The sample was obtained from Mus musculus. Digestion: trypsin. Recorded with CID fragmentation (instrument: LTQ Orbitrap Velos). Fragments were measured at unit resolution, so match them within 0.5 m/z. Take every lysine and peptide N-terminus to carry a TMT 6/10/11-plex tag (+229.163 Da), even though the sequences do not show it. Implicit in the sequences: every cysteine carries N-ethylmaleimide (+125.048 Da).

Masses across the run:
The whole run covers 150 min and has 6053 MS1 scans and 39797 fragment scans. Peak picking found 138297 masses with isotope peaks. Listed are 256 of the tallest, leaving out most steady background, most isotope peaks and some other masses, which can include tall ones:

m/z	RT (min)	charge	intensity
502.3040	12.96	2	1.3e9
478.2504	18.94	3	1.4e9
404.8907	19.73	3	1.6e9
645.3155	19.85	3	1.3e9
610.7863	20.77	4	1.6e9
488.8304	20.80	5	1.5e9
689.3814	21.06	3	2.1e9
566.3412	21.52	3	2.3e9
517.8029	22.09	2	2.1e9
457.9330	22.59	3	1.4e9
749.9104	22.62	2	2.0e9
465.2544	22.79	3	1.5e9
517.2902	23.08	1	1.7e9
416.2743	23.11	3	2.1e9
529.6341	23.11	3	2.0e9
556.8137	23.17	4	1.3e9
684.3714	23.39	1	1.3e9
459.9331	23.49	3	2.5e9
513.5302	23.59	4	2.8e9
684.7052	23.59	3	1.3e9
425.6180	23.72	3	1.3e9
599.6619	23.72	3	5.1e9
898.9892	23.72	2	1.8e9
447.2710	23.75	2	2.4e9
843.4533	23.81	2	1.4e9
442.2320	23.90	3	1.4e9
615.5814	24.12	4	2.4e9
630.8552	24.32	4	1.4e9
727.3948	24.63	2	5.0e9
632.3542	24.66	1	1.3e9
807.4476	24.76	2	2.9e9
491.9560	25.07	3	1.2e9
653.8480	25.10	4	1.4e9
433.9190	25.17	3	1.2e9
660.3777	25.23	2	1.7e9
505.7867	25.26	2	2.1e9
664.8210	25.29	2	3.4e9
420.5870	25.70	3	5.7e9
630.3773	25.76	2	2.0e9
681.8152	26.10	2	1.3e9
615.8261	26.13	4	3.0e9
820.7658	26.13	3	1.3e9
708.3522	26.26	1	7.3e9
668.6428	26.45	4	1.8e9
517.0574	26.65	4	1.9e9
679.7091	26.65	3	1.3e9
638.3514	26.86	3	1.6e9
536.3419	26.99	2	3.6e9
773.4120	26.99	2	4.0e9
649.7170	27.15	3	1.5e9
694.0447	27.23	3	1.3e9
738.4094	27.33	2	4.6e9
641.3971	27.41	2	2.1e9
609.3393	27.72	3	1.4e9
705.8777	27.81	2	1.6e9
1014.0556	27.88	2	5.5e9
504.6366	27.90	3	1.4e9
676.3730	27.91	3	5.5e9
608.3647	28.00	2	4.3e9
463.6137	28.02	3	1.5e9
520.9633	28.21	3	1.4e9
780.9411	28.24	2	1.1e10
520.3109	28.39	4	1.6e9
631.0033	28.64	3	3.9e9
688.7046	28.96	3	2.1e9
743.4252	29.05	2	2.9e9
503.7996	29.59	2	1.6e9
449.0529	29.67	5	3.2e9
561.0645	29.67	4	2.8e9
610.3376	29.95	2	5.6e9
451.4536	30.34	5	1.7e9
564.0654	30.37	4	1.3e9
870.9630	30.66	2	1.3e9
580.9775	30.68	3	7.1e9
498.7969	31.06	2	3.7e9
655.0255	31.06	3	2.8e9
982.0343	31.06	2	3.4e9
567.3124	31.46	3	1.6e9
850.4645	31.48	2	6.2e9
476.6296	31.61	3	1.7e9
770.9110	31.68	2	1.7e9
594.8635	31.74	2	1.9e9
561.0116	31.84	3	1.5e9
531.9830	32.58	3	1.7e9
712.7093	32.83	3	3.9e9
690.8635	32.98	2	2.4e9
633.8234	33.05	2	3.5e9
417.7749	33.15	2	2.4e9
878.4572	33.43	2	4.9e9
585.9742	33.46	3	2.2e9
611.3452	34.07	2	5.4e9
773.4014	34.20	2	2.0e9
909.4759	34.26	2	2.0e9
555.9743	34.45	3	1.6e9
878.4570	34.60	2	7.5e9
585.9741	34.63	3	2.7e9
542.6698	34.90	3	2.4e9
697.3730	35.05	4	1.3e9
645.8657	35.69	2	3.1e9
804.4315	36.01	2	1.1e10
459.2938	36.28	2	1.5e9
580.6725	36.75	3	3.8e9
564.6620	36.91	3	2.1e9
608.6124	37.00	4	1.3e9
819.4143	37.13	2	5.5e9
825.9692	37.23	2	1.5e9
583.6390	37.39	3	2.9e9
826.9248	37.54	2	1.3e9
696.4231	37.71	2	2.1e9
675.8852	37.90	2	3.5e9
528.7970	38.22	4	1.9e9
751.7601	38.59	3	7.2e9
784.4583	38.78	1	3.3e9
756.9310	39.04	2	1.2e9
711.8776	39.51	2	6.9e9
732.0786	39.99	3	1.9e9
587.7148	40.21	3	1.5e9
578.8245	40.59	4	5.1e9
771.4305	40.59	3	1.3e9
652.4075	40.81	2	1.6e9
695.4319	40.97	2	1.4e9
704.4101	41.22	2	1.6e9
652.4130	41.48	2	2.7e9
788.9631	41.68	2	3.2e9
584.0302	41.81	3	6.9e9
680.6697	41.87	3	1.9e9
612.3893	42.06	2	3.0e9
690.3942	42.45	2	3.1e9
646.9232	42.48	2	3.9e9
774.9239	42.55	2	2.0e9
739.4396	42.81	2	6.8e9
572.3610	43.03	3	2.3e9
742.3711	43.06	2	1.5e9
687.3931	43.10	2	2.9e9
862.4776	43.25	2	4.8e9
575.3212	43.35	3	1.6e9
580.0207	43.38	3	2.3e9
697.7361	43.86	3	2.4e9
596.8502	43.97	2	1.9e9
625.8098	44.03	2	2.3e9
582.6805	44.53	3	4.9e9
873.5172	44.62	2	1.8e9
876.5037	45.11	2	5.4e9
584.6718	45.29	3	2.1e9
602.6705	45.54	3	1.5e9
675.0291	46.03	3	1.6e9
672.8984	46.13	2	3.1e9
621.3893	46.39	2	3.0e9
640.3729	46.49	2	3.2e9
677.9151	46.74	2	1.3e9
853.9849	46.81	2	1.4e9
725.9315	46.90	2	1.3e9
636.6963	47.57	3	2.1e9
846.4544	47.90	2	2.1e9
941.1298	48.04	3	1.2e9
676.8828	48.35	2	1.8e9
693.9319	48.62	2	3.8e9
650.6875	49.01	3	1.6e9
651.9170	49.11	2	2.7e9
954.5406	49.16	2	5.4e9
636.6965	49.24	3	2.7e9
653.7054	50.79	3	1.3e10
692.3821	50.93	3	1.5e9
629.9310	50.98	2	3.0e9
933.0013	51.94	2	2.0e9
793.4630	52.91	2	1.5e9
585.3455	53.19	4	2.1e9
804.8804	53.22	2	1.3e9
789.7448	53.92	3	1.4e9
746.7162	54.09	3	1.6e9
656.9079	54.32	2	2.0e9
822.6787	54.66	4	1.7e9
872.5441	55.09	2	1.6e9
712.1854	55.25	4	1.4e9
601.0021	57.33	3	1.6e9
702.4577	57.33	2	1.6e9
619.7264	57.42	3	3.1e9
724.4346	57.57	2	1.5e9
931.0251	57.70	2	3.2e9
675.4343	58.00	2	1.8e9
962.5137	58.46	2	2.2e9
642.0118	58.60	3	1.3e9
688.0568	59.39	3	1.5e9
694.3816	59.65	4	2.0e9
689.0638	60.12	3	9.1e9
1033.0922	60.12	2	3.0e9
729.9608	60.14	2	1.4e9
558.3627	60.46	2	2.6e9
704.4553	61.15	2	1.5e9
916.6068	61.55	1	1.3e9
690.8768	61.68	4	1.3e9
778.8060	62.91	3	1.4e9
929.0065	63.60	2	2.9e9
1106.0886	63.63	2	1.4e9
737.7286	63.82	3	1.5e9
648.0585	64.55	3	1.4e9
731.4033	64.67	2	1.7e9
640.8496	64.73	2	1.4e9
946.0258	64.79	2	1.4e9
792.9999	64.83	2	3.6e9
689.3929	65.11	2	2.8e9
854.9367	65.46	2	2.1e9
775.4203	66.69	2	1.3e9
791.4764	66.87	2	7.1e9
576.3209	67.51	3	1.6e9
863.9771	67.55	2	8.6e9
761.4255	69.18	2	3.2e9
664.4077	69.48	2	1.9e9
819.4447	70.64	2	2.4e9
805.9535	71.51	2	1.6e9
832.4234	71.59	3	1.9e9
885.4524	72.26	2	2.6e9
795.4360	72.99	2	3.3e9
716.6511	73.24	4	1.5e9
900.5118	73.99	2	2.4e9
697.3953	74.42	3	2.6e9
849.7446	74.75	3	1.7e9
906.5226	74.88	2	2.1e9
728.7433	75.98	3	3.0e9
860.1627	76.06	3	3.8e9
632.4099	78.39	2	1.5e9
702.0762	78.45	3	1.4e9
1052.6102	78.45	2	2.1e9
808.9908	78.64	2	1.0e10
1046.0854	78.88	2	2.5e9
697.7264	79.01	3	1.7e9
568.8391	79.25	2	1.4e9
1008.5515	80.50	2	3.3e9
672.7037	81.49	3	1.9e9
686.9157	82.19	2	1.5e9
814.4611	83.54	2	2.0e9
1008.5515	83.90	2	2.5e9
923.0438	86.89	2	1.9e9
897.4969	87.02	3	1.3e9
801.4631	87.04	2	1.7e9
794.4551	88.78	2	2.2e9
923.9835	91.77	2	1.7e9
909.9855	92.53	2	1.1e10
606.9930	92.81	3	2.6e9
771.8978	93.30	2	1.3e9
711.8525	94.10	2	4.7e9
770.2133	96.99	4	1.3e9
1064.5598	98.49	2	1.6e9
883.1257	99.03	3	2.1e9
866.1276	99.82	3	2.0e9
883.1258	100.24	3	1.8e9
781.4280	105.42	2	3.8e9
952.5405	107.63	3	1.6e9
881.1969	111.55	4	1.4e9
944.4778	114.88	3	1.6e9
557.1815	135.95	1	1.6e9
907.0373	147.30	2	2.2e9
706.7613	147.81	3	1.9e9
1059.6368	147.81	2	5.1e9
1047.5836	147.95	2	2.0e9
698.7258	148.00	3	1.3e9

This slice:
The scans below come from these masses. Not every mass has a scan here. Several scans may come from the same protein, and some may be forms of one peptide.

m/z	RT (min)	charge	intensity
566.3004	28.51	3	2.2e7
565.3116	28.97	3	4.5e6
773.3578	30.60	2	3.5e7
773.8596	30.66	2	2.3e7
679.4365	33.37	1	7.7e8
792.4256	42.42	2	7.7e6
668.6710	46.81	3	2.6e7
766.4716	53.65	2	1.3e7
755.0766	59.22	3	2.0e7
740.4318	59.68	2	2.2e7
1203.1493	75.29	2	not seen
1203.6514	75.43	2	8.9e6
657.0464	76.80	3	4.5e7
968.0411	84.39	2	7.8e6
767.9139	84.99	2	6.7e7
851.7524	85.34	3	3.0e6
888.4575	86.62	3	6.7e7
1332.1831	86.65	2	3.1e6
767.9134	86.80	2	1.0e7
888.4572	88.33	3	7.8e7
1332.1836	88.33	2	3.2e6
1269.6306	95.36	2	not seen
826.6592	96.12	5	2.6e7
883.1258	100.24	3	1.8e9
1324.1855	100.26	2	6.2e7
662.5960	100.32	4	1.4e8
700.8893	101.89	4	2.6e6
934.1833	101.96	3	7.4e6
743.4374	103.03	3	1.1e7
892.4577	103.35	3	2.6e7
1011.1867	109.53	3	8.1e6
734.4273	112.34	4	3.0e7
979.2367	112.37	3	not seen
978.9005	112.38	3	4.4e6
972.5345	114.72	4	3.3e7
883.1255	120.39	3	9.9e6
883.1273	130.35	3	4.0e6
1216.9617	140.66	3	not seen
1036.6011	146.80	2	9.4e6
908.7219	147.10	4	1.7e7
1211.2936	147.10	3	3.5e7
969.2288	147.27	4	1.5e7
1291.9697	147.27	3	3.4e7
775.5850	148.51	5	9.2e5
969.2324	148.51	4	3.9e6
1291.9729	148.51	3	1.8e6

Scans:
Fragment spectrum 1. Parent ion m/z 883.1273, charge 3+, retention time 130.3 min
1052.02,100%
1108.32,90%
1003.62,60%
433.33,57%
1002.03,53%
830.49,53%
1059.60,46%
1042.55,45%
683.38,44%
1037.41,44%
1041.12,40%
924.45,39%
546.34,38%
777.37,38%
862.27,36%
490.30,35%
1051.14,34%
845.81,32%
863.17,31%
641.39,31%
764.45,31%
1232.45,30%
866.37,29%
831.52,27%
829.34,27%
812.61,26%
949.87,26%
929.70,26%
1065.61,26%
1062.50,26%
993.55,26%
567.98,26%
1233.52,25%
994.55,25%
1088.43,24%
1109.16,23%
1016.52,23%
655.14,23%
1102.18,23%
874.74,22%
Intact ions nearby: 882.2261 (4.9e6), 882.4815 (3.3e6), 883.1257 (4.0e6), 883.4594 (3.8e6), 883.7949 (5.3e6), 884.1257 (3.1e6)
Ions assigned: y2 +GK (433.33), y3 +I (546.34), y4 +H (683.38), y5 +F (830.49), y7 +VL (1042.55), b4 (777.37), b7 +PST (1062.50), b9 +GL (1232.45), b17^2 (1108.32), y5-H2O (812.61), y5 isotope (831.52), b9 isotope (1233.52)
Peptide candidates: {"SMTCPSTGLEEDVLFHIGK": "high"}
Source protein: 2-oxoglutarate dehydrogenase complex component E1 (Ogdh, Q60597)

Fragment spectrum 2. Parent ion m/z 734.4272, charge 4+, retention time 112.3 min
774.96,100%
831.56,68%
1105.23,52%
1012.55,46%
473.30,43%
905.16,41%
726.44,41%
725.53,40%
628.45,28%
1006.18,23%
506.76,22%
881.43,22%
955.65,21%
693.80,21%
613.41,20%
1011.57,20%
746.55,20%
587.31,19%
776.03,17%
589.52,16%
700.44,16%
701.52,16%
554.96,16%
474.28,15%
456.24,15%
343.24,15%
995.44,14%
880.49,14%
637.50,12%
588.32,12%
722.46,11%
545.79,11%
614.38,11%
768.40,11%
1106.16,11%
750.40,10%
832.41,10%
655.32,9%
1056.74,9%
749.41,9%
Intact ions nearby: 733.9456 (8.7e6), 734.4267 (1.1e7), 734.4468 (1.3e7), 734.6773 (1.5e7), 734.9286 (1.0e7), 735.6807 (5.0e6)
Ions assigned: y10^2 (589.52), y13^2 +GQE (746.55), y15^2 +IG (831.56), y16^2 +F (905.16), y17^2 +T (955.65), y18^2 +T (1006.18), y19^2 +T (1056.74), y20^2 +P (1105.23), b3 +VFH (613.41), b4 +L (726.44), b10^2 (693.80), b11^2 +G (722.46), y15^3 or b8-H2O^2 (554.96), b9^2 or y17^3 (637.50), y14^2 or y21^3 (774.96)
Peptide candidates: {"VFHLPTTTFIGGQEPALPLREIIR": "fairly high"}
Source protein: 2-oxoglutarate dehydrogenase complex component E1 (Ogdh, Q60597)

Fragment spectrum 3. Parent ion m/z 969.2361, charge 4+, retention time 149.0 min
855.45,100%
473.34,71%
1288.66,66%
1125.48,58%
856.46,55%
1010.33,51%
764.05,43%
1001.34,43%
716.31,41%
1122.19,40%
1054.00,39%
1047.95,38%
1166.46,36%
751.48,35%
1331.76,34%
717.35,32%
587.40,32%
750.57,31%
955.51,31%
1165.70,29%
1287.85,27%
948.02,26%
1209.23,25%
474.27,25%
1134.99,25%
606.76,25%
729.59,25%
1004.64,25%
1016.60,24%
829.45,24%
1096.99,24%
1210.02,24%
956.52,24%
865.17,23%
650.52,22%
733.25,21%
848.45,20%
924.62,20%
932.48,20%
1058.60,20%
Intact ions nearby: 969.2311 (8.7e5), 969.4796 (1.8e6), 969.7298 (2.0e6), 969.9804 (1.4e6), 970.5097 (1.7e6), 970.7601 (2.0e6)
Ions assigned: y2 +PK (473.34), y3 +N (587.40), y4 +E (716.31), y5 +L (829.45), y15^2 (1122.19), y16^2 +S (1165.70), y17^2 +S (1209.23), y19^2 +GT (1287.85), y20^2 +S (1331.76), b7 (855.45), b13^2 (729.59), b18^2 (1004.64), a8 (924.62), y2 isotope (474.27), b7 isotope (856.46)
Peptide candidates: {"SAPVAAEPFLSGTSSNYVEEMYCAWLENPK": "fairly high"}
Source protein: 2-oxoglutarate dehydrogenase complex component E1 (Ogdh, Q60597)

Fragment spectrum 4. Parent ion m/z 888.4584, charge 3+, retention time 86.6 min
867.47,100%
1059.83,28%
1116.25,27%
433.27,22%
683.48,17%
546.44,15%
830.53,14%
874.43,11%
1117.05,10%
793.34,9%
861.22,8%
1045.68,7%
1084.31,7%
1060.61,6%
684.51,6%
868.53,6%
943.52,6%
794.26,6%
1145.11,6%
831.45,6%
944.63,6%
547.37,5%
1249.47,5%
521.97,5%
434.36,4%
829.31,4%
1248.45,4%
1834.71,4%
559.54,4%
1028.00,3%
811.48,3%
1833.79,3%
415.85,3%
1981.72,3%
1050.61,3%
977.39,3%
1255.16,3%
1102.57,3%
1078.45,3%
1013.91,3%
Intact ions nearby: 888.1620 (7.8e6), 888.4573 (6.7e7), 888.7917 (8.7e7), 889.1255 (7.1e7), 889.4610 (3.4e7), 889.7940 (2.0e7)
Against scan 1, the neutral mass is about 15.99 Da heavier. Recurring here: that scan's y2, y3, y4 and y5. Shifted by that mass, divided by the ion's charge: scan 1's b4 to 793.34, b7 to 1078.45, b9 to 1248.45, b17^2 to 1116.25.
Ions assigned: y2 +GK (433.27), y3 +I (546.44), y4 +H (683.48), y5 +F (830.53), y5^2 (415.85), y6 +L (943.52), y7^2 +V (521.97), b4 (793.34), b6 +PS (977.39), b7 +T (1078.45), b9 +GL (1248.45), b12^2 +EED (811.48), b14 +VL (1833.79), b16^2 +FH (1059.83), b17^2 +I (1116.25), y2 isotope (434.36), y4 isotope (684.51), y5 isotope (831.45), b14 isotope (1834.71)
Peptide candidates: {"SM[Oxidation]TCPSTGLEEDVLFHIGK": "high"}
Source protein: 2-oxoglutarate dehydrogenase complex component E1 (Ogdh, Q60597)

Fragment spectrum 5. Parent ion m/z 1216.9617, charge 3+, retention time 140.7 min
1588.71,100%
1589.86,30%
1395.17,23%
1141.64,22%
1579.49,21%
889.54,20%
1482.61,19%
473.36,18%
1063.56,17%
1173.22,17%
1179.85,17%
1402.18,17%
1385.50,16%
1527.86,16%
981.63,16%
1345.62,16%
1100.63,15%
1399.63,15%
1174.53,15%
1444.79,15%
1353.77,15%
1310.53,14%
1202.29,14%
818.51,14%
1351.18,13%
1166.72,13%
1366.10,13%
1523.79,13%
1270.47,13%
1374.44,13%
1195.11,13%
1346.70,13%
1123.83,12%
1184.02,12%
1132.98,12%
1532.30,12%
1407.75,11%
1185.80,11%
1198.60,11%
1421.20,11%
Ions assigned: y2 +PK (473.36), y11 (1523.79), b14^2 (889.54), b16^2 +IA (981.63), b19^2 +YGY (1173.22), b23^2 (1407.75), b26^2 +M[Oxidation]TL (1588.71), b26-H2O^2 (1579.49), b6-H2O or b12^2 (818.51)
Peptide candidates: {"ADVIHACDIVEDAAIAYGYNNIQM[Oxidation]TLPK with an M+1 precursor": "fairly high"}
Source protein: Phenylalanine--tRNA ligase beta subunit (Farsb, Q9WUA2)

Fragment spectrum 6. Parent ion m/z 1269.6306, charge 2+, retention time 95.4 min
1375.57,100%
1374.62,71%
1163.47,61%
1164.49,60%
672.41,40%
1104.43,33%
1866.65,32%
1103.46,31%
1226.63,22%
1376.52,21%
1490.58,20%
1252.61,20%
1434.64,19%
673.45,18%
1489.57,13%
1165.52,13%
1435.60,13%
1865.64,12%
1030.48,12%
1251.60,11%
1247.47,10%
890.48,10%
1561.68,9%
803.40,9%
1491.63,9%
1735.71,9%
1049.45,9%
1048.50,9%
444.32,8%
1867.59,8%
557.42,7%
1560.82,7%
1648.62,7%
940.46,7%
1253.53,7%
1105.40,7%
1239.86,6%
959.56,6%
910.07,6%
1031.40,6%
Ions assigned: y8 (940.46), y9 +Y (1103.46), y12 +GVD (1374.62), y13 +N[Deamidated] (1489.57), y14 +A (1560.82), y17 +MSS (1865.64), y20^2 +IID (1104.43), b2 +TI (444.32), b3 +I (557.42), b4 +D (672.41), b5 +M (803.40), b6 +S (890.48), b8 +SA (1048.50), b9 +N[Deamidated] (1163.47), b12 +GVD (1434.64), b7-H2O (959.56), b8-H2O (1030.48), b4 isotope (673.45), b8-H2O isotope (1031.40), b12 isotope (1435.60)
Peptide candidates: {"TIIDMSSAN[Deamidated]GVDYVIMGMPHR with an M+1 precursor": "fairly high"}
Source protein: 2-oxoglutarate dehydrogenase complex component E1 (Ogdh, Q60597)

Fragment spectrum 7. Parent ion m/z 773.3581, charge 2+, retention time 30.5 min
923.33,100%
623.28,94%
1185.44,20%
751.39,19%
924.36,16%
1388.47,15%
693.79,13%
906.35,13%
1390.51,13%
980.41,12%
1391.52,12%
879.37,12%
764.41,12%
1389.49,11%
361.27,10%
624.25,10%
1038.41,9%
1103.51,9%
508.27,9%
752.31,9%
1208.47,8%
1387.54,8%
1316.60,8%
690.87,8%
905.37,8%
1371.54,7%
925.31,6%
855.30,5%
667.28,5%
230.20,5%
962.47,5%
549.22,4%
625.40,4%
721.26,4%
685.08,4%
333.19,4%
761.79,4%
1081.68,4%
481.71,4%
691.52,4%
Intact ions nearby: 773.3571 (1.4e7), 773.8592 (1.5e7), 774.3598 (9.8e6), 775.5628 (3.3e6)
Ions assigned: y4 (667.28), y6 +QQ (923.33), y7 +D (1038.41), y8 +F (1185.44), b1 +M (361.27), b2 +F (508.27), b3 +D (623.28), b4 +Q (751.39), b5 +Q (879.37), b6 +T (980.41), b7 +C (1208.47), b8 +Y (1371.54), y3-NH3 (549.22), y6-H2O (905.37), y6-NH3 (906.35), b6-H2O (962.47), a1 (333.19), prec-H2O^2 (764.41), b3 isotope (624.25), b4 isotope (752.31), y6 isotope (924.36)
Peptide candidates: {"MFDQQTCYR": "high"}
Source protein: A-kinase anchor protein 13 (Akap13, E9Q394)

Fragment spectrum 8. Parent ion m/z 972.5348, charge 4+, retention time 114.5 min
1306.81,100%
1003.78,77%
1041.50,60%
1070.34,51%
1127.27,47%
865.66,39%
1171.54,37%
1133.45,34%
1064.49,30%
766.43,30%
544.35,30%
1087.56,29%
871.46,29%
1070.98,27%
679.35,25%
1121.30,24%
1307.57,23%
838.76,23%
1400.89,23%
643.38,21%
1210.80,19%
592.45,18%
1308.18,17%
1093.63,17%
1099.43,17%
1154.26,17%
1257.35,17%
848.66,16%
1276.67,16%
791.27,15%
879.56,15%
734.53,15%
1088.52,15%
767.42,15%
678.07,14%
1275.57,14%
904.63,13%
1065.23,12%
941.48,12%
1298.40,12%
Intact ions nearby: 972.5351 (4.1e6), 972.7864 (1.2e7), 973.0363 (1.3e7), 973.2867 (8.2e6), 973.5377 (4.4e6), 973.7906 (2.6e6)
Ions assigned: y16^2 (1003.78), y19^2 +DAD (1154.26), y20^2 +L (1210.80), y24^2 (1400.89), b8 (1087.56), b8^2 (544.35), b11^2 +PLG (678.07), b12^2 +I (734.53), b13^2 +L (791.27), b14^2 +D (848.66), b16^2 +AD (941.48), b19^2 +LDS (1099.43), b8 isotope (1088.52)
Peptide candidates: {"GHHVAQLDPLGILDADLDSFVPSDLITTIDKL": "low"}
Source protein: a variant or close relative of 2-oxoglutarate dehydrogenase complex component E1 (Ogdh, Q60597), if the peptide is right

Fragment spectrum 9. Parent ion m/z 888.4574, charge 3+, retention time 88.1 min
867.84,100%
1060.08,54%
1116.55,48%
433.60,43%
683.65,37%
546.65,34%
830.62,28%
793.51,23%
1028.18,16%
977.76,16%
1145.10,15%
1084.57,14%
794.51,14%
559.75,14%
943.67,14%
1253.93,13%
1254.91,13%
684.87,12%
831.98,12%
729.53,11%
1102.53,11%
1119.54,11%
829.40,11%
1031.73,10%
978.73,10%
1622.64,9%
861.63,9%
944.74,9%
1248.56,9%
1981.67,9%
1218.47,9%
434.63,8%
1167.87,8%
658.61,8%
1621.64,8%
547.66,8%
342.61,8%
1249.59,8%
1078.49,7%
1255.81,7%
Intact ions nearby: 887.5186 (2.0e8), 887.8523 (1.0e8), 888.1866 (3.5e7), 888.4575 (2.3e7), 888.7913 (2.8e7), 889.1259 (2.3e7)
Same precursor as scan 4, but 2 min later. Shared peaks include scan 4's b6, b7, b9, y2, y3, y4, y5 and y6.
Ions assigned: y2 +GK (433.60), y3 +I (546.65), y4 +H (683.65), y4^2 (342.61), y5 +F (830.62), y6 +L (943.67), b4 (793.51), b6 +PS (977.76), b7 +T (1078.49), b9 +GL (1248.56), b12 +EED (1621.64), y2 isotope (434.63), y3 isotope (547.66), b4 isotope (794.51), y6 isotope (944.74), b6 isotope (978.73), b9 isotope (1249.59), b12 isotope (1622.64)
Peptide candidates: {"SM[Oxidation]TCPSTGLEEDVLFHIGK": "high"}
Source protein: 2-oxoglutarate dehydrogenase complex component E1 (Ogdh, Q60597)

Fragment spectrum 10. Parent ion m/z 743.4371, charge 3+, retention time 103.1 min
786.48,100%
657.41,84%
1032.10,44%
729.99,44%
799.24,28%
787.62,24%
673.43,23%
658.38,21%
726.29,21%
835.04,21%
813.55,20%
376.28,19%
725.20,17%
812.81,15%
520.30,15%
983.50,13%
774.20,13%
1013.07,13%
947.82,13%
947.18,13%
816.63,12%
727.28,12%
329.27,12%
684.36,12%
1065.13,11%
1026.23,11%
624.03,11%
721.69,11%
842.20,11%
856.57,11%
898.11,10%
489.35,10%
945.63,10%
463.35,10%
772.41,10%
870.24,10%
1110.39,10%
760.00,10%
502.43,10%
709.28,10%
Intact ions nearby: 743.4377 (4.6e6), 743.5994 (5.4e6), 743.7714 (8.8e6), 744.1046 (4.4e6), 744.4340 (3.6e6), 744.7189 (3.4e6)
Ions assigned: y1 +K (376.28), y2 +L (489.35), y4 +PA (657.41), y4^2 (329.27), b8^2 (624.03), b9^2 +V (673.43), b10^2 +L (729.99), b11^2 +I (786.48), b12^2 +P (835.04), y4 isotope (658.38)
Peptide candidates: {"RFGLEGCEVLIPALK": "high"}
Source protein: 2-oxoglutarate dehydrogenase complex component E1 (Ogdh, Q60597)

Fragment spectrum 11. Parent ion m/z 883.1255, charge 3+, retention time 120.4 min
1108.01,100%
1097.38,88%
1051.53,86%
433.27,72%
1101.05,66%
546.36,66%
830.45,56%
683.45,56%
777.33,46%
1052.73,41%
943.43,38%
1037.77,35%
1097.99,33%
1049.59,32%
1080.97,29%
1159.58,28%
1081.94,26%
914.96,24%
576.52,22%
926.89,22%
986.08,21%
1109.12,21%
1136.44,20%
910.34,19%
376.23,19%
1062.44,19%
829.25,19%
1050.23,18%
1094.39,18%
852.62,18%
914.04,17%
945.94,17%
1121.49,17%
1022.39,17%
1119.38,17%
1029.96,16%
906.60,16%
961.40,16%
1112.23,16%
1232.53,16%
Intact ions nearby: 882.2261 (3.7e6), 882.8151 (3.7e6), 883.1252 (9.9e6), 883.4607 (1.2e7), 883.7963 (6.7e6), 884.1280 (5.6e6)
The same precursor as scan 1, but 10 min earlier. The peaks in common include scan 1's b4, b7, b9, b17^2, y2, y3, y4 and y5.
Ions assigned: y1 +K (376.23), y2 +G (433.27), y3 +I (546.36), y4 +H (683.45), y5 +F (830.45), y16^2 (1050.23), y17^2 +T (1101.05), b4 (777.33), b6 +PS (961.40), b7 +T (1062.44), b8 +G (1119.38), b9 +L (1232.53), b16^2 (1051.53), b17^2 +I (1108.01), b18^2 +G (1136.44), y6 or b6-H2O (943.43)
Peptide candidates: {"SMTCPSTGLEEDVLFHIGK": "high"}
Source protein: 2-oxoglutarate dehydrogenase complex component E1 (Ogdh, Q60597)

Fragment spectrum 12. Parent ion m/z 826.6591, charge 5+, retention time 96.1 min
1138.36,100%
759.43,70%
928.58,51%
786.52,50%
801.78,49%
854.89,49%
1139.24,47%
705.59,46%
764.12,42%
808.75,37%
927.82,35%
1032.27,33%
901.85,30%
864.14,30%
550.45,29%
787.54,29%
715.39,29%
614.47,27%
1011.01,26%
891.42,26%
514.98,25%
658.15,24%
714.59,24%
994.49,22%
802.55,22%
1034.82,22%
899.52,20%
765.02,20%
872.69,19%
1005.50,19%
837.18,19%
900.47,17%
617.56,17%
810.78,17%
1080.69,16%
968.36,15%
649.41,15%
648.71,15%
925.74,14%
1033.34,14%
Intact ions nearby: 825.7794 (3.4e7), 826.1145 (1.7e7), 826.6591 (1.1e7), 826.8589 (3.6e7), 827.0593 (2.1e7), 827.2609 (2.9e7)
Ions assigned: y6 (715.39), y7 +A (786.52), y8 +L (899.52), y14^2 (925.74), y18^2 (1138.36), y18^3 (759.43), y19^3 +Q (801.78), y22^3 +VEA (901.85), y25^3 +QSL (1011.01), y26^3 +A (1034.82), b7 (891.42), b8^2 +H (514.98), b9^2 +A (550.45), b10^2 +Q (614.47), b12^2 +SL (714.59), b13^2 +V (764.12), b15^2 +EA (864.14), b16^2 +Q (927.82), y7 isotope (787.54)
Peptide candidates: {"SSLATMAHAQSLVEAQPNVDKLVEDHLAVQSLIR": "fairly high"}
Source protein: 2-oxoglutarate dehydrogenase complex component E1 (Ogdh, Q60597)

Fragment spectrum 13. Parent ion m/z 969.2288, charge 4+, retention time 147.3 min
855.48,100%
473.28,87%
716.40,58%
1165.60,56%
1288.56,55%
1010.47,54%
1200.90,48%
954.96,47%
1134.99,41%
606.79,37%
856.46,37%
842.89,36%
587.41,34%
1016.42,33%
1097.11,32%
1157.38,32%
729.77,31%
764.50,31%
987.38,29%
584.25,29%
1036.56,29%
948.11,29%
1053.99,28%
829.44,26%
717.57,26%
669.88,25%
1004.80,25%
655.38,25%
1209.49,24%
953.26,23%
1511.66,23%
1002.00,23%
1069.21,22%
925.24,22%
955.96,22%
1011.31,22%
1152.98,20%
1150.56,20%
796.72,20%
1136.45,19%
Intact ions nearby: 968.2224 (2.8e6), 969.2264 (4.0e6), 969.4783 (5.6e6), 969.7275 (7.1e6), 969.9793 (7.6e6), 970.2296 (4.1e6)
The same precursor as scan 3, but 2 min earlier. Recurring here: that scan's b7, b18^2, y2, y3, y4, y5, y16^2 and y17^2.
Ions assigned: y2 +PK (473.28), y3 +N (587.41), y4 +E (716.40), y5 +L (829.44), y16^2 (1165.60), y17^2 +S (1209.49), y19^2 +GT (1288.56), b4 (584.25), b5 +A (655.38), b7 +AE (855.48), b17^2 (954.96), b18^2 +V (1004.80), b19^2 +E (1069.21), y4 isotope (717.57), b7 isotope (856.46)
Peptide candidates: {"SAPVAAEPFLSGTSSNYVEEMYCAWLENPK": "fairly high"}
Source protein: 2-oxoglutarate dehydrogenase complex component E1 (Ogdh, Q60597)

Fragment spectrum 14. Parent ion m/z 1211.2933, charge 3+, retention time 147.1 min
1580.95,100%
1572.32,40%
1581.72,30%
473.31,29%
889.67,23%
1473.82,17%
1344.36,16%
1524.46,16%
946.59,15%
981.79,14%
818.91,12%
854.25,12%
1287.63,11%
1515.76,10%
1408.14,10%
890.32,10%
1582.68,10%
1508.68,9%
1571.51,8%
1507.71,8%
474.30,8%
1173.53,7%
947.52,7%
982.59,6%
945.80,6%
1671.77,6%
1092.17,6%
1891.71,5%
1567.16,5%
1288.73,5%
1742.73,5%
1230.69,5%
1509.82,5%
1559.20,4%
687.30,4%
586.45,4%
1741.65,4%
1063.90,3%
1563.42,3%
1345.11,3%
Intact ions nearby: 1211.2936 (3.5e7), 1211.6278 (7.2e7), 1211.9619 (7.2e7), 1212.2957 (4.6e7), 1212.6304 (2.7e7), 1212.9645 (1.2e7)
Ions assigned: y2 +PK (473.31), y3 +L (586.45), y4 +T (687.30), y6 +QM (946.59), y9 +NNI (1287.63), y11 +GY (1507.71), y13 +AY (1741.65), y25^2 (1559.20), b13^2 (854.25), b14^2 +A (889.67), b15^2 +I (945.80), b16^2 +A (981.79), b23^2 (1408.14), y2 isotope (474.30), y6 isotope (947.52), y9 isotope (1288.73), y11 isotope (1508.68), y13 isotope (1742.73)
Peptide candidates: {"ADVIHACDIVEDAAIAYGYNNIQMTLPK": "fairly high"}
Source protein: Phenylalanine--tRNA ligase beta subunit (Farsb, Q9WUA2)

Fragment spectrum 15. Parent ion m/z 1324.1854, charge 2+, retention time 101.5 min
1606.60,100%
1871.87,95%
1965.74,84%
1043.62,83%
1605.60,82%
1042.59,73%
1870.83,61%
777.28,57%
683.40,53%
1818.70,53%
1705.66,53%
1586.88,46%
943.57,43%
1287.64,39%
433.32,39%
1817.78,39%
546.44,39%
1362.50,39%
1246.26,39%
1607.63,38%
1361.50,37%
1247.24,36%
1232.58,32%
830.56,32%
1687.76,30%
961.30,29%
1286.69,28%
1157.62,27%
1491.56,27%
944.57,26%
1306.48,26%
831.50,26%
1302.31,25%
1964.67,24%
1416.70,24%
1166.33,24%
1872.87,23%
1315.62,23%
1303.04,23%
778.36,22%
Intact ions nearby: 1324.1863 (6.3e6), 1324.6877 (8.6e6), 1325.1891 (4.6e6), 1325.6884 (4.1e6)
Same neutral mass as scan 11, in a different charge state, but 19 min earlier. Shared peaks include scan 11's b4, b6, b9, y2, y3, y4 and y5.
Ions assigned: y2 +GK (433.32), y3 +I (546.44), y4 +H (683.40), y5 +F (830.56), y6 +L (943.57), y7 +V (1042.59), y8 +D (1157.62), y9 +E (1286.69), y15 (1870.83), y18^2 +MTC (1166.33), b4 (777.28), b6 +PS (961.30), b9 +TGL (1232.58), b10 +E (1361.50), b12 +ED (1605.60), b14 +VL (1817.78), b4 isotope (778.36), y6 isotope (944.57), b10 isotope (1362.50), b12 isotope (1606.60), b14 isotope (1818.70)
Peptide candidates: {"SMTCPSTGLEEDVLFHIGK": "high"}
Source protein: 2-oxoglutarate dehydrogenase complex component E1 (Ogdh, Q60597)

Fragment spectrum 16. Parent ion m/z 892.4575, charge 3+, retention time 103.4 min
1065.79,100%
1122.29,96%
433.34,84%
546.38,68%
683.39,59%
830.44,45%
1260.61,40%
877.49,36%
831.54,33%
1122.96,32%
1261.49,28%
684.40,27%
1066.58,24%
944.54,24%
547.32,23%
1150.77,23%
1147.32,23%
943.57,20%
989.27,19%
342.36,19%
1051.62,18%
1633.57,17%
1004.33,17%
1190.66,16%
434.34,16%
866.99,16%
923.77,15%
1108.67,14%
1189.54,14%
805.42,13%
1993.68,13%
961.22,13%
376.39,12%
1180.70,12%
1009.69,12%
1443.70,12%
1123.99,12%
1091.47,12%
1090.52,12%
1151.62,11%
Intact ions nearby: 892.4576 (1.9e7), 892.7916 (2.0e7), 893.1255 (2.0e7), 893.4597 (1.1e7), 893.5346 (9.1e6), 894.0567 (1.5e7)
Ions assigned: y1 +K (376.39), y2 +G (433.34), y3 +I (546.38), y4 +H (683.39), y4^2 (342.36), y5 +F (830.44), y6 +L (943.57), b4 (805.42), b6 +PS (989.27), b7 +T (1090.52), b8 +G (1147.32), b9 +L (1260.61), b12 +EED (1633.57), b13^2 +V (866.99), b14^2 +L (923.77), b16^2 +FH (1065.79), b17^2 +I (1122.29), b18^2 +G (1150.77), y17-H2O^2 (1091.47), y2 isotope (434.34), y3 isotope (547.32), y4 isotope (684.40), b9 isotope (1261.49)
Peptide candidates: {"S[Formyl]MTCPSTGLEEDVLFHIGK": "low", "SMT[Formyl]CPSTGLEEDVLFHIGK": "very low", "SMTCPS[Formyl]TGLEEDVLFHIGK": "very low"}
Source protein: 2-oxoglutarate dehydrogenase complex component E1 (Ogdh, Q60597)

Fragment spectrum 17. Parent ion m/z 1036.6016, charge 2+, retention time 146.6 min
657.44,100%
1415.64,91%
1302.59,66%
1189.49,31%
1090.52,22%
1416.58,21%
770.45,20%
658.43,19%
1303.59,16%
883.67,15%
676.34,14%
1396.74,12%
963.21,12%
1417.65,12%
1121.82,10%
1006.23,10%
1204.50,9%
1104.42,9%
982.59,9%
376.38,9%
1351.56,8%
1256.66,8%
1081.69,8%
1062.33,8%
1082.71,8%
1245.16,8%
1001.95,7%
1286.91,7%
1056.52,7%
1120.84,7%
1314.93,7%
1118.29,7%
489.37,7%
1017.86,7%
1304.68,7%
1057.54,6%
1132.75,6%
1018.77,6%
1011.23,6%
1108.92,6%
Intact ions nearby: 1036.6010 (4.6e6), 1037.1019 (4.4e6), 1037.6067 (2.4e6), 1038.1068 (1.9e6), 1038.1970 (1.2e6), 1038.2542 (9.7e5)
Compared with scan 10, the neutral mass is about 156.10 Da lighter. Recurring here: that scan's y1, y2 and y4.
Ions assigned: y1 +K (376.38), y2 +L (489.37), y4 +PA (657.44), y5 +I (770.45), y6 +L (883.67), y7 +V (982.59), y10 +GCE (1396.74), b4 (676.34), b7 +GCE (1090.52), b8 +V (1189.49), b9 +L (1302.59), b10 +I (1415.64), y4 isotope (658.43), b9 isotope (1303.59), b10 isotope (1416.58)
Peptide candidates: {"FGLEGCEVLIPALK": "high"}
Source protein: 2-oxoglutarate dehydrogenase complex component E1 (Ogdh, Q60597)

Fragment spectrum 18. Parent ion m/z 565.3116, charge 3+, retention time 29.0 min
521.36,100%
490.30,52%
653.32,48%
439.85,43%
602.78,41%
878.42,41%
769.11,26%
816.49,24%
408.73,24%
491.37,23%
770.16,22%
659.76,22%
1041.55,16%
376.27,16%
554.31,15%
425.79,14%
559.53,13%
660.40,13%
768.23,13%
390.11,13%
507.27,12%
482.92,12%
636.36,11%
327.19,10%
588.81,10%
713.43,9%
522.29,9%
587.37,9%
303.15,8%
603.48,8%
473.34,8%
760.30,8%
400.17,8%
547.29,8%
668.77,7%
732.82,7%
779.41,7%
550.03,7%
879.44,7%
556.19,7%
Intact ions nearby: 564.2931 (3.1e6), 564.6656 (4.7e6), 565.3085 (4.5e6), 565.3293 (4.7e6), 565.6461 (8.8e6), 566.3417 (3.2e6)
Ions assigned: y1 +K (376.27), y2 +N (490.30), y3 +Y (653.32), y3^2 (327.19), y4 +Y (816.49), y4^2 (408.73), b4 (779.41), b4^2 (390.11), b5 +V (878.42), b5^2 (439.85), b6 +Y (1041.55), b6^2 (521.36), b7^2 +Y (602.78), b8^2 +N (659.76), y2-NH3 (473.34), y3-NH3 (636.36), prec-H2O^3 (559.53), y2 isotope (491.37), b5 isotope (879.44)
Peptide candidates: {"HLCAVYYNK": "high"}
Source protein: Phenylalanine--tRNA ligase beta subunit (Farsb, Q9WUA2)

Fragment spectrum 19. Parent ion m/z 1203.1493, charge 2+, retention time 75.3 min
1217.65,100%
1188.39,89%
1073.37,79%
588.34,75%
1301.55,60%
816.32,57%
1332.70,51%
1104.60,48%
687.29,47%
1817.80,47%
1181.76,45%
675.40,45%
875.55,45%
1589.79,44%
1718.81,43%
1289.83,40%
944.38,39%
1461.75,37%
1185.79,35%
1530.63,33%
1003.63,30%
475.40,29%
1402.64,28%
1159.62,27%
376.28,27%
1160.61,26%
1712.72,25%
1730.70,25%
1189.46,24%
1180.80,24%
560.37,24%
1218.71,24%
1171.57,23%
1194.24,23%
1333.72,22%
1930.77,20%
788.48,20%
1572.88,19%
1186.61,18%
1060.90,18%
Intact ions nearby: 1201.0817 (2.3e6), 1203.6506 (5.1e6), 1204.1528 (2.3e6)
Ions assigned: y1 +K (376.28), y2 +V (475.40), y3 +L (588.34), y4 +S (675.40), y5 +L (788.48), y6 +S (875.55), y7 +Q (1003.63), y8 +T (1104.60), y9 +L (1217.65), y10 +D (1332.70), y11 +E (1461.75), y12 +Q (1589.79), y13 +E (1718.81), b4 (687.29), b5 +E (816.32), b6 +Q (944.38), b7 +E (1073.37), b8 +D (1188.39), b9 +L (1301.55), b10 +T (1402.64), b11 +Q (1530.63), b13 +SL (1730.70), b15 +SL (1930.77), y12-NH3 (1572.88), b8-NH3 (1171.57), b13-H2O (1712.72), a3 (560.37), b14 or y14 (1817.80), prec-H2O^2 (1194.24), b8 isotope (1189.46), y9 isotope (1218.71), y10 isotope (1333.72)
Peptide candidates: {"DNEVEQEDLTQSLSLVK": "high"}
Source protein: A-kinase anchor protein 13 (Akap13, E9Q394)

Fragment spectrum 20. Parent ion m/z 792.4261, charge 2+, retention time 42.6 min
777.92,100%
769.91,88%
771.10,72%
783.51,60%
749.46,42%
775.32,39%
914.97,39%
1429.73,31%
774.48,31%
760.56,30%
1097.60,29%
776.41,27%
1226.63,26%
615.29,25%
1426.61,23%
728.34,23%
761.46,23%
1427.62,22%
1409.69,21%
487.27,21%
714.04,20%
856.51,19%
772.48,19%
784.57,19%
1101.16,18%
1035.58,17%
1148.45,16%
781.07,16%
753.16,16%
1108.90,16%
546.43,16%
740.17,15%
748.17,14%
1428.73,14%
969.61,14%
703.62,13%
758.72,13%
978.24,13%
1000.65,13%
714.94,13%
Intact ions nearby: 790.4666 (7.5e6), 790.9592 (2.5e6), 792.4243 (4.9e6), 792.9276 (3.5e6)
Ions assigned: y7 (856.51), y8 +L (969.61), y9 +Q (1097.60), y10 +E (1226.63), b2 +QE (487.27), b3 +Q (615.29), b4 +L (728.34), b7 +YSG (1035.58), b10 +LFN (1409.69), prec-H2O^2 (783.51)
Peptide candidates: {"QEQLYSGLFNR": "high"}
Source protein: SWI/SNF-related matrix-associated actin-dependent regulator of chromatin subfamily A containing DEAD/H box 1 (Smarcad1, Q04692)

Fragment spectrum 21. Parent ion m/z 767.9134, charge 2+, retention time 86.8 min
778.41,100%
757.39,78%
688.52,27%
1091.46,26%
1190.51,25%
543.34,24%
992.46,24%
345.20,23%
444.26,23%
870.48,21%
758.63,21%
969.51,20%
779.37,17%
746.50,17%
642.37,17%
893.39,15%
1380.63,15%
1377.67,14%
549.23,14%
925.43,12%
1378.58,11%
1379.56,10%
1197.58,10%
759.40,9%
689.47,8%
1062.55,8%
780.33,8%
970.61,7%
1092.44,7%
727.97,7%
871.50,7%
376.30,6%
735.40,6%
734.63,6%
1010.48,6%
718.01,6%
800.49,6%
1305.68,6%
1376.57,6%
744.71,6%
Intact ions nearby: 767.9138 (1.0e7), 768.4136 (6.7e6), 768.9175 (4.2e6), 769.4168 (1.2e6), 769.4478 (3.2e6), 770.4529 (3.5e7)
Ions assigned: y5 (778.41), y6 +D (893.39), y7 +V (992.46), y8 +V (1091.46), y9 +V (1190.51), b1 +D (345.20), b2 +V (444.26), b3 +V (543.34), b4 +V (642.37), b5 +D (757.39), b6 +L (870.48), b7 +V (969.51), b8 +C (1197.58), y3-NH3 (549.23), y5 isotope (779.37), b6 isotope (871.50), b7 isotope (970.61), y8 isotope (1092.44)
Peptide candidates: {"DVVVDLVCYR": "high"}
Source protein: 2-oxoglutarate dehydrogenase complex component E1 (Ogdh, Q60597)

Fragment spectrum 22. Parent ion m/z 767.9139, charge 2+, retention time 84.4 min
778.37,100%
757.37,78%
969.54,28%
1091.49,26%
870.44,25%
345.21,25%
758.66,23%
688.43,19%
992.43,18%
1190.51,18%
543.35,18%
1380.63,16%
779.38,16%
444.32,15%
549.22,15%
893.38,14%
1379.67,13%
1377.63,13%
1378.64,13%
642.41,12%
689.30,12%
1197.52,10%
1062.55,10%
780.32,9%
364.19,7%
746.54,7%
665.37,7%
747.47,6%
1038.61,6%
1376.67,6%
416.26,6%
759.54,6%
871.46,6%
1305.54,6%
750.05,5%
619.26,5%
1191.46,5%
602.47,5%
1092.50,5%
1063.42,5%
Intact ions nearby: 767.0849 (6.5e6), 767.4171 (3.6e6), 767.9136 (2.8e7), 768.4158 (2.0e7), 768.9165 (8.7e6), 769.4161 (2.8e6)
Same precursor as scan 21, but 2 min earlier. Shared peaks include scan 21's b6, b7, b8, y5, y6, y7, y8 and y9.
Ions assigned: y4 (665.37), y5 +L (778.37), y6 +D (893.38), y7 +V (992.43), y8 +V (1091.49), y9 +V (1190.51), b1 +D (345.21), b2 +V (444.32), b3 +V (543.35), b4 +V (642.41), b5 +D (757.37), b6 +L (870.44), b7 +V (969.54), b8 +C (1197.52), y3-NH3 (549.22), a2 (416.26), prec-H2O^2 (758.66), y5 isotope (779.38), b6 isotope (871.46), y8 isotope (1092.50), y9 isotope (1191.46)
Peptide candidates: {"DVVVDLVCYR": "high"}
Source protein: 2-oxoglutarate dehydrogenase complex component E1 (Ogdh, Q60597)

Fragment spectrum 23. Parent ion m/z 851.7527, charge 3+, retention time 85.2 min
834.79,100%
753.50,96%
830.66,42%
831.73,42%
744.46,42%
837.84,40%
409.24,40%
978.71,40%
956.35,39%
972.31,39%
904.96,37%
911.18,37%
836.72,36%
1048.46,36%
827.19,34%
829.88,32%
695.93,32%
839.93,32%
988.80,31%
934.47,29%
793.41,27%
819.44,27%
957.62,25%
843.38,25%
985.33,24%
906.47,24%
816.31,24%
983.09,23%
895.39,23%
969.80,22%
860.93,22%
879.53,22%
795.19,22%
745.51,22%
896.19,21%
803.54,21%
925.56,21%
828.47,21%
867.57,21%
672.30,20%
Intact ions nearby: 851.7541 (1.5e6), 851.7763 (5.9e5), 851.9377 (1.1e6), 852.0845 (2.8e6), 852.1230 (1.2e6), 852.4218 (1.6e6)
Ions assigned: y3 +PHR (409.24), y6 +M[Oxidation]GM (744.46), y8 +VI (956.35), y12^2 (695.93), y13^2 +N[Deamidated] (753.50), b4 (672.30), b5 +M (803.54), b8 +SSA (1048.46), b14-H2O^2 (839.93), y6 isotope (745.51)
Peptide candidates: {"TIIDMSSAN[Deamidated]GVDYVIM[Oxidation]GMPHR": "low", "TIIDMSSAN[Deamidated]GVDYVIMGM[Oxidation]PHR": "very low"}
Source protein: 2-oxoglutarate dehydrogenase complex component E1 (Ogdh, Q60597), if the peptide is right

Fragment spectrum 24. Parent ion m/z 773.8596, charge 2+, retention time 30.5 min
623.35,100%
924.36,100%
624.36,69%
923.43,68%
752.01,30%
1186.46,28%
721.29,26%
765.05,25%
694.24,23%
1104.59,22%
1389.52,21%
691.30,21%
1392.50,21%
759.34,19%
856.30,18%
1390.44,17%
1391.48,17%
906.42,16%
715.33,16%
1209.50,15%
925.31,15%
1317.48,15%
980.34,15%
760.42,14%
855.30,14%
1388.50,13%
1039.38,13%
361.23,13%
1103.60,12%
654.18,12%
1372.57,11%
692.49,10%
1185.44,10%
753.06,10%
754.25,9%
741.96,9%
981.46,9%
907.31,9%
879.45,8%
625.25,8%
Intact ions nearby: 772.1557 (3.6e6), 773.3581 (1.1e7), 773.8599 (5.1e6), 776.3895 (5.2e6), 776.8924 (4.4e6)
Ions assigned: y6 (923.43), y8 +FD (1185.44), b1 +M (361.23), b3 +FD (623.35), b5 +QQ (879.45), b6 +T (980.34), y6-NH3 (906.42), y6-NH3 isotope (907.31), b6 isotope (981.46)
Peptide candidates: {"MFDQQTCYR with an M+1 precursor": "medium", "MFDQ[Deamidated]QTCYR": "very low"}
Source protein: A-kinase anchor protein 13 (Akap13, E9Q394)

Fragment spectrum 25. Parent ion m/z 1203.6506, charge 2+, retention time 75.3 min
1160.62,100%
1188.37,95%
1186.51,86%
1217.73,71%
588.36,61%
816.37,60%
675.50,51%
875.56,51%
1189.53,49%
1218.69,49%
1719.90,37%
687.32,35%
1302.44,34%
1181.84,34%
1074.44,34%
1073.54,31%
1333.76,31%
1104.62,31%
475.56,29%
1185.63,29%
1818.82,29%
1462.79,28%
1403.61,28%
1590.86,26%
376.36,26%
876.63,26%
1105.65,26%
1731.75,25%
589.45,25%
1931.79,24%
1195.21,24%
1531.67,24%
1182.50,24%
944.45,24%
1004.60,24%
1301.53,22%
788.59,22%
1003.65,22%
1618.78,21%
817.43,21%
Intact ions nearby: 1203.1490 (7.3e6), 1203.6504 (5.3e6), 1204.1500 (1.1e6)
Against scan 19, this peptide measures about 1.00 Da heavier. Shared peaks include scan 19's b6, b7, b8, b9, y1, y4, y5 and y6.
Ions assigned: y1 +K (376.36), y4 +SLV (675.50), y5 +L (788.59), y6 +S (875.56), y7 +Q[Deamidated] (1004.60), y8 +T (1105.65), y9 +L (1218.69), y10 +D (1333.76), y11 +E (1462.79), y12 +Q (1590.86), y13 +E (1719.90), b4 (687.32), b5 +E (816.37), b6 +Q (944.45), b7 +E (1073.54), b8 +D (1188.37), b9 +L (1301.53), b11 +TQ[Deamidated] (1531.67), b12 +S (1618.78), b13 +L (1731.75), b14 +S (1818.82), b15 +L (1931.79), y3 or b3 (588.36), b5 isotope (817.43), y6 isotope (876.63), b8 isotope (1189.53)
Peptide candidates: {"DNEVEQEDLTQ[Deamidated]SLSLVK": "fairly high"}
Source protein: A-kinase anchor protein 13 (Akap13, E9Q394)

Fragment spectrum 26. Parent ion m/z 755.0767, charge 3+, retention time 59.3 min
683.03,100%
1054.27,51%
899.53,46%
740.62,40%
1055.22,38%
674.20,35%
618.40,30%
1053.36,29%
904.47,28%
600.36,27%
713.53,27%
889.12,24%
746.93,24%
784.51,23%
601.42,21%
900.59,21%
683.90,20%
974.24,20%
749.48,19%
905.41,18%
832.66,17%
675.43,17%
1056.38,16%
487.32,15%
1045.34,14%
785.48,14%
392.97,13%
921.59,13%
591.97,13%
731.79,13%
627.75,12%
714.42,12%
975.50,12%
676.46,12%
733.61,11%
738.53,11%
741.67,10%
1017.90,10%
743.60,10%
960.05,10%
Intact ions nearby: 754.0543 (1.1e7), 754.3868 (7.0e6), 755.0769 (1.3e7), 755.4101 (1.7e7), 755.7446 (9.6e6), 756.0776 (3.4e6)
Ions assigned: y7 (921.59), y11^2 (618.40), y12^2 +E (683.03), y13^2 +D (740.62), y15^2 +LA (832.66), y16^2 +L (889.12), y18^2 +AV (974.24), b3 +SAV (487.32), b4 +L (600.36), b5 +L (713.53), b6 +A (784.51), b7 +D (899.53), b18^2 (1045.34), y7-NH3 (904.47), y8-NH3 (975.50), b10-H2O^2 (591.97), b5 isotope (714.42), b6 isotope (785.48), b7 isotope (900.59), y7-NH3 isotope (905.41)
Peptide candidates: {"SAVLLADEATAAPMFTNRR": "high"}
Source protein: A-kinase anchor protein 13 (Akap13, E9Q394)

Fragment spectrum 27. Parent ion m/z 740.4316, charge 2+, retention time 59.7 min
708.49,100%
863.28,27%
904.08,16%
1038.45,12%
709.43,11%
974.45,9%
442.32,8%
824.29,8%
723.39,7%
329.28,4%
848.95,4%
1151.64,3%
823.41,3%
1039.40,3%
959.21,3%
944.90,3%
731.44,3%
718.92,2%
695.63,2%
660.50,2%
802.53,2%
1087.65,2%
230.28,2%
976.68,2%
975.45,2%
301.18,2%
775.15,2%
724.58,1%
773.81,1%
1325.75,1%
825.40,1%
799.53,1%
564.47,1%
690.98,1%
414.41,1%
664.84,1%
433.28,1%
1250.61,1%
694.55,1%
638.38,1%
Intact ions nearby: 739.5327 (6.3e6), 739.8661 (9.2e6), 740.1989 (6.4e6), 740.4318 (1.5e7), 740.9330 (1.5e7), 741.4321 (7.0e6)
Ions assigned: y2 +GK (433.28), y7 (1038.45), y8 +I (1151.64), b1 +V (329.28), b2 +I (442.32), b8-NH3 (1087.65), prec-H2O^2 (731.44), y7 isotope (1039.40)
Peptide candidates: {"VIPVM[Oxidation]MMGK": "medium", "VIPVMM[Oxidation]MGK": "very low"}
Source protein: Adenosine 3'-phospho 5'-phosphosulfate transporter 1 (Slc35b2, Q91ZN5)

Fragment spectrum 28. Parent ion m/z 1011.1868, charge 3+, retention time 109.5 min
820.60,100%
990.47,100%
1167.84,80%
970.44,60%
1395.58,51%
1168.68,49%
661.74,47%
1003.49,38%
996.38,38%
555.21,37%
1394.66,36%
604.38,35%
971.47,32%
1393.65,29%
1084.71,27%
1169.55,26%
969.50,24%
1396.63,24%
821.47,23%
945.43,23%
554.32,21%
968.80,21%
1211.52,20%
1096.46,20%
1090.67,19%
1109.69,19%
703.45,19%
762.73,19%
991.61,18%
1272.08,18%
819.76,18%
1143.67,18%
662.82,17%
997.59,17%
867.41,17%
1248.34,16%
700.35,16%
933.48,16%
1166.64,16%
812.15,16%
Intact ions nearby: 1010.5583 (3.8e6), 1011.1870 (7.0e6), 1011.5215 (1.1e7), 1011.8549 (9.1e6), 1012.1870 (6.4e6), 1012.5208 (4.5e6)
Ions assigned: y2 +CK (604.38), y3 +V (703.45), y6 +VMY (1096.46), y7 +A (1167.84), y9 +PE (1393.65), y11^2 +DD (812.15), b7 (970.44), b8^2 +H (554.32), b10^2 +VN[Deamidated] (661.74), b12^2 +SD (762.73), b13^2 +D (819.76), b16^2 +PEA (968.80), b8-NH3 (1090.67), b7 isotope (971.47), y7 isotope (1168.68)
Peptide candidates: {"VVNAPIFHVN[Deamidated]SDDPEAVMYVCK": "medium", "VVN[Deamidated]APIFHVNSDDPEAVMYVCK": "very low"}
Source protein: 2-oxoglutarate dehydrogenase complex component E1 (Ogdh, Q60597)

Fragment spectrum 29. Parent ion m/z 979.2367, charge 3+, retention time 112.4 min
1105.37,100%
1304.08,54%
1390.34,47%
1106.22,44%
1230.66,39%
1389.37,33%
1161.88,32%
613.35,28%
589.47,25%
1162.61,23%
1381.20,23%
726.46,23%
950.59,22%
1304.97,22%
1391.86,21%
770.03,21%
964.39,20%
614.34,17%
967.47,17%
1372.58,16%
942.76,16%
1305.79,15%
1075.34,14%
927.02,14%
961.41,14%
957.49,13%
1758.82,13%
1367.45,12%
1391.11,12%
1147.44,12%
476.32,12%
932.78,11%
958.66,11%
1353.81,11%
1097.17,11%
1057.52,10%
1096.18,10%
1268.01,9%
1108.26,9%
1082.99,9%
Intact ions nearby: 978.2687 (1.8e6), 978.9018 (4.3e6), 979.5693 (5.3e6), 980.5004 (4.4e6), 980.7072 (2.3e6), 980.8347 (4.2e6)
Ions assigned: y10^2 (589.47), y20^2 (1105.37), y21^2 +L (1161.88), y22^2 +H (1230.66), y23^2 +F (1304.08), b2 +VF (476.32), b3 +H (613.35), b4 +L (726.46), b21^2 (1268.01), b23^2 +II (1381.20), y20-H2O^2 (1096.18)
Peptide candidates: {"VFHLPTTTFIGGQEPALPLREIIR with an M+1 precursor": "fairly high"}
Source protein: 2-oxoglutarate dehydrogenase complex component E1 (Ogdh, Q60597)

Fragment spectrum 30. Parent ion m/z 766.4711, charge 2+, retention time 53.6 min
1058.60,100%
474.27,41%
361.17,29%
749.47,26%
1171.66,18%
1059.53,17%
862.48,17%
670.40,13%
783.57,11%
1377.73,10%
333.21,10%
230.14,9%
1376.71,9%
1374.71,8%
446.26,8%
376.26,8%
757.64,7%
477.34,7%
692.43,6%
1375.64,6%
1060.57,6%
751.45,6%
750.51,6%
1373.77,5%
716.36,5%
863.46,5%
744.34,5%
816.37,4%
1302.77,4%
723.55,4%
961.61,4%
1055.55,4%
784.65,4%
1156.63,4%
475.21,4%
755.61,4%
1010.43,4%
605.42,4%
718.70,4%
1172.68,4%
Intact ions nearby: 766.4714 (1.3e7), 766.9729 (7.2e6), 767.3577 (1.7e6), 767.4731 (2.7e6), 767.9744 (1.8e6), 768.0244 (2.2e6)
Ions assigned: y1 +K (376.26), y2 +T (477.34), y3 +Q (605.42), y4 +S (692.43), y5 +G (749.47), y6 +L (862.48), y7 +V (961.61), y8 +P (1058.60), y9 +L (1171.66), b1 +M (361.17), b2 +L (474.27), b4 +PV (670.40), b5 +L (783.57), b8 +GSQ (1055.55), b9 +T (1156.63), a1 (333.21), a2 (446.26), prec-H2O^2 (757.64), b2 isotope (475.21), y5 isotope (750.51), b5 isotope (784.65), y6 isotope (863.46), y8 isotope (1059.53), y9 isotope (1172.68)
Peptide candidates: {"MLPVLGSQTK": "high"}
Source protein: Dual specificity protein phosphatase 12 (Dusp12, Q9D0T2)

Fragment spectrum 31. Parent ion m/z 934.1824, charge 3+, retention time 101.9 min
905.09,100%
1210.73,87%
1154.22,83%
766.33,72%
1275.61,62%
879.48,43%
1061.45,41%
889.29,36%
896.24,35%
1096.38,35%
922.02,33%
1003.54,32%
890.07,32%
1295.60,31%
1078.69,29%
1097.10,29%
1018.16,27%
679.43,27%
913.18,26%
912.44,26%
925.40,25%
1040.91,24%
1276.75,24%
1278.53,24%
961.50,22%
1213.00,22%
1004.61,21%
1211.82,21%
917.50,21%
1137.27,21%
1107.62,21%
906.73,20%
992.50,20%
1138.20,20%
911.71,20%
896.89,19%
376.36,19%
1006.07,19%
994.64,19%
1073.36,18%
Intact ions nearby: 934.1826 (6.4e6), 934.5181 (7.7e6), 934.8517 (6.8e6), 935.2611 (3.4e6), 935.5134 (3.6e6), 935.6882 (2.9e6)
Ions assigned: y1 +K (376.36), y4 +STD (679.43), y5 +S (766.33), y6 +I (879.48), y7 +I (992.50), y8 +D (1107.62), y10 +PA (1275.61), y15^2 (889.29), b16^2 (905.09), b17^2 +I (961.50), b18^2 +I (1018.16), b19^2 +S (1061.45), b22^2 +STD (1213.00), b16-H2O^2 (896.24), y19^2 or b20-H2O^2 (1096.38), y10 isotope (1276.75)
Peptide candidates: {"PLGILDADLDSSVPADIISSTDK": "fairly high"}
Source protein: 2-oxoglutarate dehydrogenase complex component E1 (Ogdh, Q60597)

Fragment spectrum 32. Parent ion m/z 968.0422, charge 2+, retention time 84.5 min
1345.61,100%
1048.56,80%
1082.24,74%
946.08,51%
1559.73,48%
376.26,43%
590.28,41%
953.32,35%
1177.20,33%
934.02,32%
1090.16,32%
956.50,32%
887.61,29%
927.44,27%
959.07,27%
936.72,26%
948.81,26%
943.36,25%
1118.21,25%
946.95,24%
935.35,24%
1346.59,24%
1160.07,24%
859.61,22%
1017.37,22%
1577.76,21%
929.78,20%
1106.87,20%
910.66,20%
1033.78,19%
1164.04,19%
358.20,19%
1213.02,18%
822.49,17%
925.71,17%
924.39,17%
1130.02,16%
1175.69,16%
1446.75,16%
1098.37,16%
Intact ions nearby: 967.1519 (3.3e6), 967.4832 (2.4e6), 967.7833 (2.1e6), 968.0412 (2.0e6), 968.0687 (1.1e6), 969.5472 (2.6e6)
Ions assigned: y1 +K (376.26), y5 (822.49), y7 +PE (1048.56), y10 +PSL (1345.61), y11 +T (1446.75), y12 +M (1577.76), b1 +Q (358.20), b3 +MT (590.28), b12 (1559.73), prec-H2O^2 (959.07), y10 isotope (1346.59)
Peptide candidates: {"QMTPSLPEAFLDK": "high"}
Source protein: A-kinase anchor protein 13 (Akap13, E9Q394)

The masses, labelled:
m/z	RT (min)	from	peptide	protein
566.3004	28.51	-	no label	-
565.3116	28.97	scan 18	HLCAVYYNK	Farsb
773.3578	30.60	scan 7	MFDQQTCYR	Akap13
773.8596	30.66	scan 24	MFDQQTCYR with an M+1 precursor (uncertain)	Akap13
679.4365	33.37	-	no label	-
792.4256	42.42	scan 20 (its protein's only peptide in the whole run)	QEQLYSGLFNR	Smarcad1 (rests on one peptide)
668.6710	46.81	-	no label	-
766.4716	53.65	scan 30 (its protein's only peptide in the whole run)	MLPVLGSQTK	Dusp12 (rests on one peptide)
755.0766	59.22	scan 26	SAVLLADEATAAPMFTNRR	Akap13
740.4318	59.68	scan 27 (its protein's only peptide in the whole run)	VIPVM[Oxidation]MMGK (site uncertain)	Slc35b2 (rests on one peptide)
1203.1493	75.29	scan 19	DNEVEQEDLTQSLSLVK	Akap13
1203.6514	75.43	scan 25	DNEVEQEDLTQ[Deamidated]SLSLVK	Akap13
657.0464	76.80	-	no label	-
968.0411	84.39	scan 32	QMTPSLPEAFLDK	Akap13
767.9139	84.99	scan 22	DVVVDLVCYR	Ogdh
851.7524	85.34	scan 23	TIIDMSSAN[Deamidated]GVDYVIM[Oxidation]GMPHR (only a guess)	Ogdh, if the peptide is right
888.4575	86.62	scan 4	SM[Oxidation]TCPSTGLEEDVLFHIGK	Ogdh
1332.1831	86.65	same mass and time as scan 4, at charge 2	SM[Oxidation]TCPSTGLEEDVLFHIGK	Ogdh
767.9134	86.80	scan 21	DVVVDLVCYR	Ogdh
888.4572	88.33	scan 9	SM[Oxidation]TCPSTGLEEDVLFHIGK	Ogdh
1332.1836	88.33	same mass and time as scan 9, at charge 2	SM[Oxidation]TCPSTGLEEDVLFHIGK	Ogdh
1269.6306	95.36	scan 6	TIIDMSSAN[Deamidated]GVDYVIMGMPHR with an M+1 precursor	Ogdh
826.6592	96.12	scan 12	SSLATMAHAQSLVEAQPNVDKLVEDHLAVQSLIR	Ogdh
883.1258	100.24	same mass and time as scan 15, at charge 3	SMTCPSTGLEEDVLFHIGK	Ogdh
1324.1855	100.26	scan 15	SMTCPSTGLEEDVLFHIGK	Ogdh
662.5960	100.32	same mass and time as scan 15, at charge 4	SMTCPSTGLEEDVLFHIGK	Ogdh
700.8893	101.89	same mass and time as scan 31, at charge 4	PLGILDADLDSSVPADIISSTDK	Ogdh
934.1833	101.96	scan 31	PLGILDADLDSSVPADIISSTDK	Ogdh
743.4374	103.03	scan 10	RFGLEGCEVLIPALK	Ogdh
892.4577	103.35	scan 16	S[Formyl]MTCPSTGLEEDVLFHIGK (site uncertain)	Ogdh
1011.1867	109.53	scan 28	VVNAPIFHVN[Deamidated]SDDPEAVMYVCK (site uncertain)	Ogdh
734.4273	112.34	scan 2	VFHLPTTTFIGGQEPALPLREIIR	Ogdh
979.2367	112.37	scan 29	VFHLPTTTFIGGQEPALPLREIIR with an M+1 precursor	Ogdh
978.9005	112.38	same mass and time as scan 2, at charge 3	VFHLPTTTFIGGQEPALPLREIIR	Ogdh
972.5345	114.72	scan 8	GHHVAQLDPLGILDADLDSFVPSDLITTIDKL (uncertain)	a variant or close relative of Ogdh, if the peptide is right
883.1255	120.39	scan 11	SMTCPSTGLEEDVLFHIGK	Ogdh
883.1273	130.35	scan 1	SMTCPSTGLEEDVLFHIGK	Ogdh
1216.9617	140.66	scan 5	ADVIHACDIVEDAAIAYGYNNIQM[Oxidation]TLPK with an M+1 precursor	Farsb
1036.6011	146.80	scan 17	FGLEGCEVLIPALK	Ogdh
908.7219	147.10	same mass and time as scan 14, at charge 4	ADVIHACDIVEDAAIAYGYNNIQMTLPK	Farsb
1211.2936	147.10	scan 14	ADVIHACDIVEDAAIAYGYNNIQMTLPK	Farsb
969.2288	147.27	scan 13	SAPVAAEPFLSGTSSNYVEEMYCAWLENPK	Ogdh
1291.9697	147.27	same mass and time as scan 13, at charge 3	SAPVAAEPFLSGTSSNYVEEMYCAWLENPK	Ogdh
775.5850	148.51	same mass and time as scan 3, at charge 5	SAPVAAEPFLSGTSSNYVEEMYCAWLENPK	Ogdh
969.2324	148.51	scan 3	SAPVAAEPFLSGTSSNYVEEMYCAWLENPK	Ogdh
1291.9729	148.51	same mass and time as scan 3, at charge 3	SAPVAAEPFLSGTSSNYVEEMYCAWLENPK	Ogdh

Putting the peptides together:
- Scans 1, 2, 3, 4, 6, 9, 10, 11, 12, 13, 15, 16, 17, 21, 22, 28, 29 and 31: 10 peptides of 2-oxoglutarate dehydrogenase complex component E1 (Ogdh, Q60597). These scans cover residues 41-70, 102-135, 149-171, 185-208, 277-312, 467-488, 500-509 and 601-619 of its 1023 residues. Scans 8 and 23 may belong here too.
- Scans 5, 14 and 18: 2 peptides of Phenylalanine--tRNA ligase beta subunit (Farsb, Q9WUA2). These scans cover residues 356-383 and 496-504 of its 589 residues.
- Scans 7, 19, 24, 25, 26 and 32: 4 peptides of A-kinase anchor protein 13 (Akap13, E9Q394). These scans cover residues 1106-1118, 1627-1635, 1839-1857 and 2129-2145 of its 2776 residues.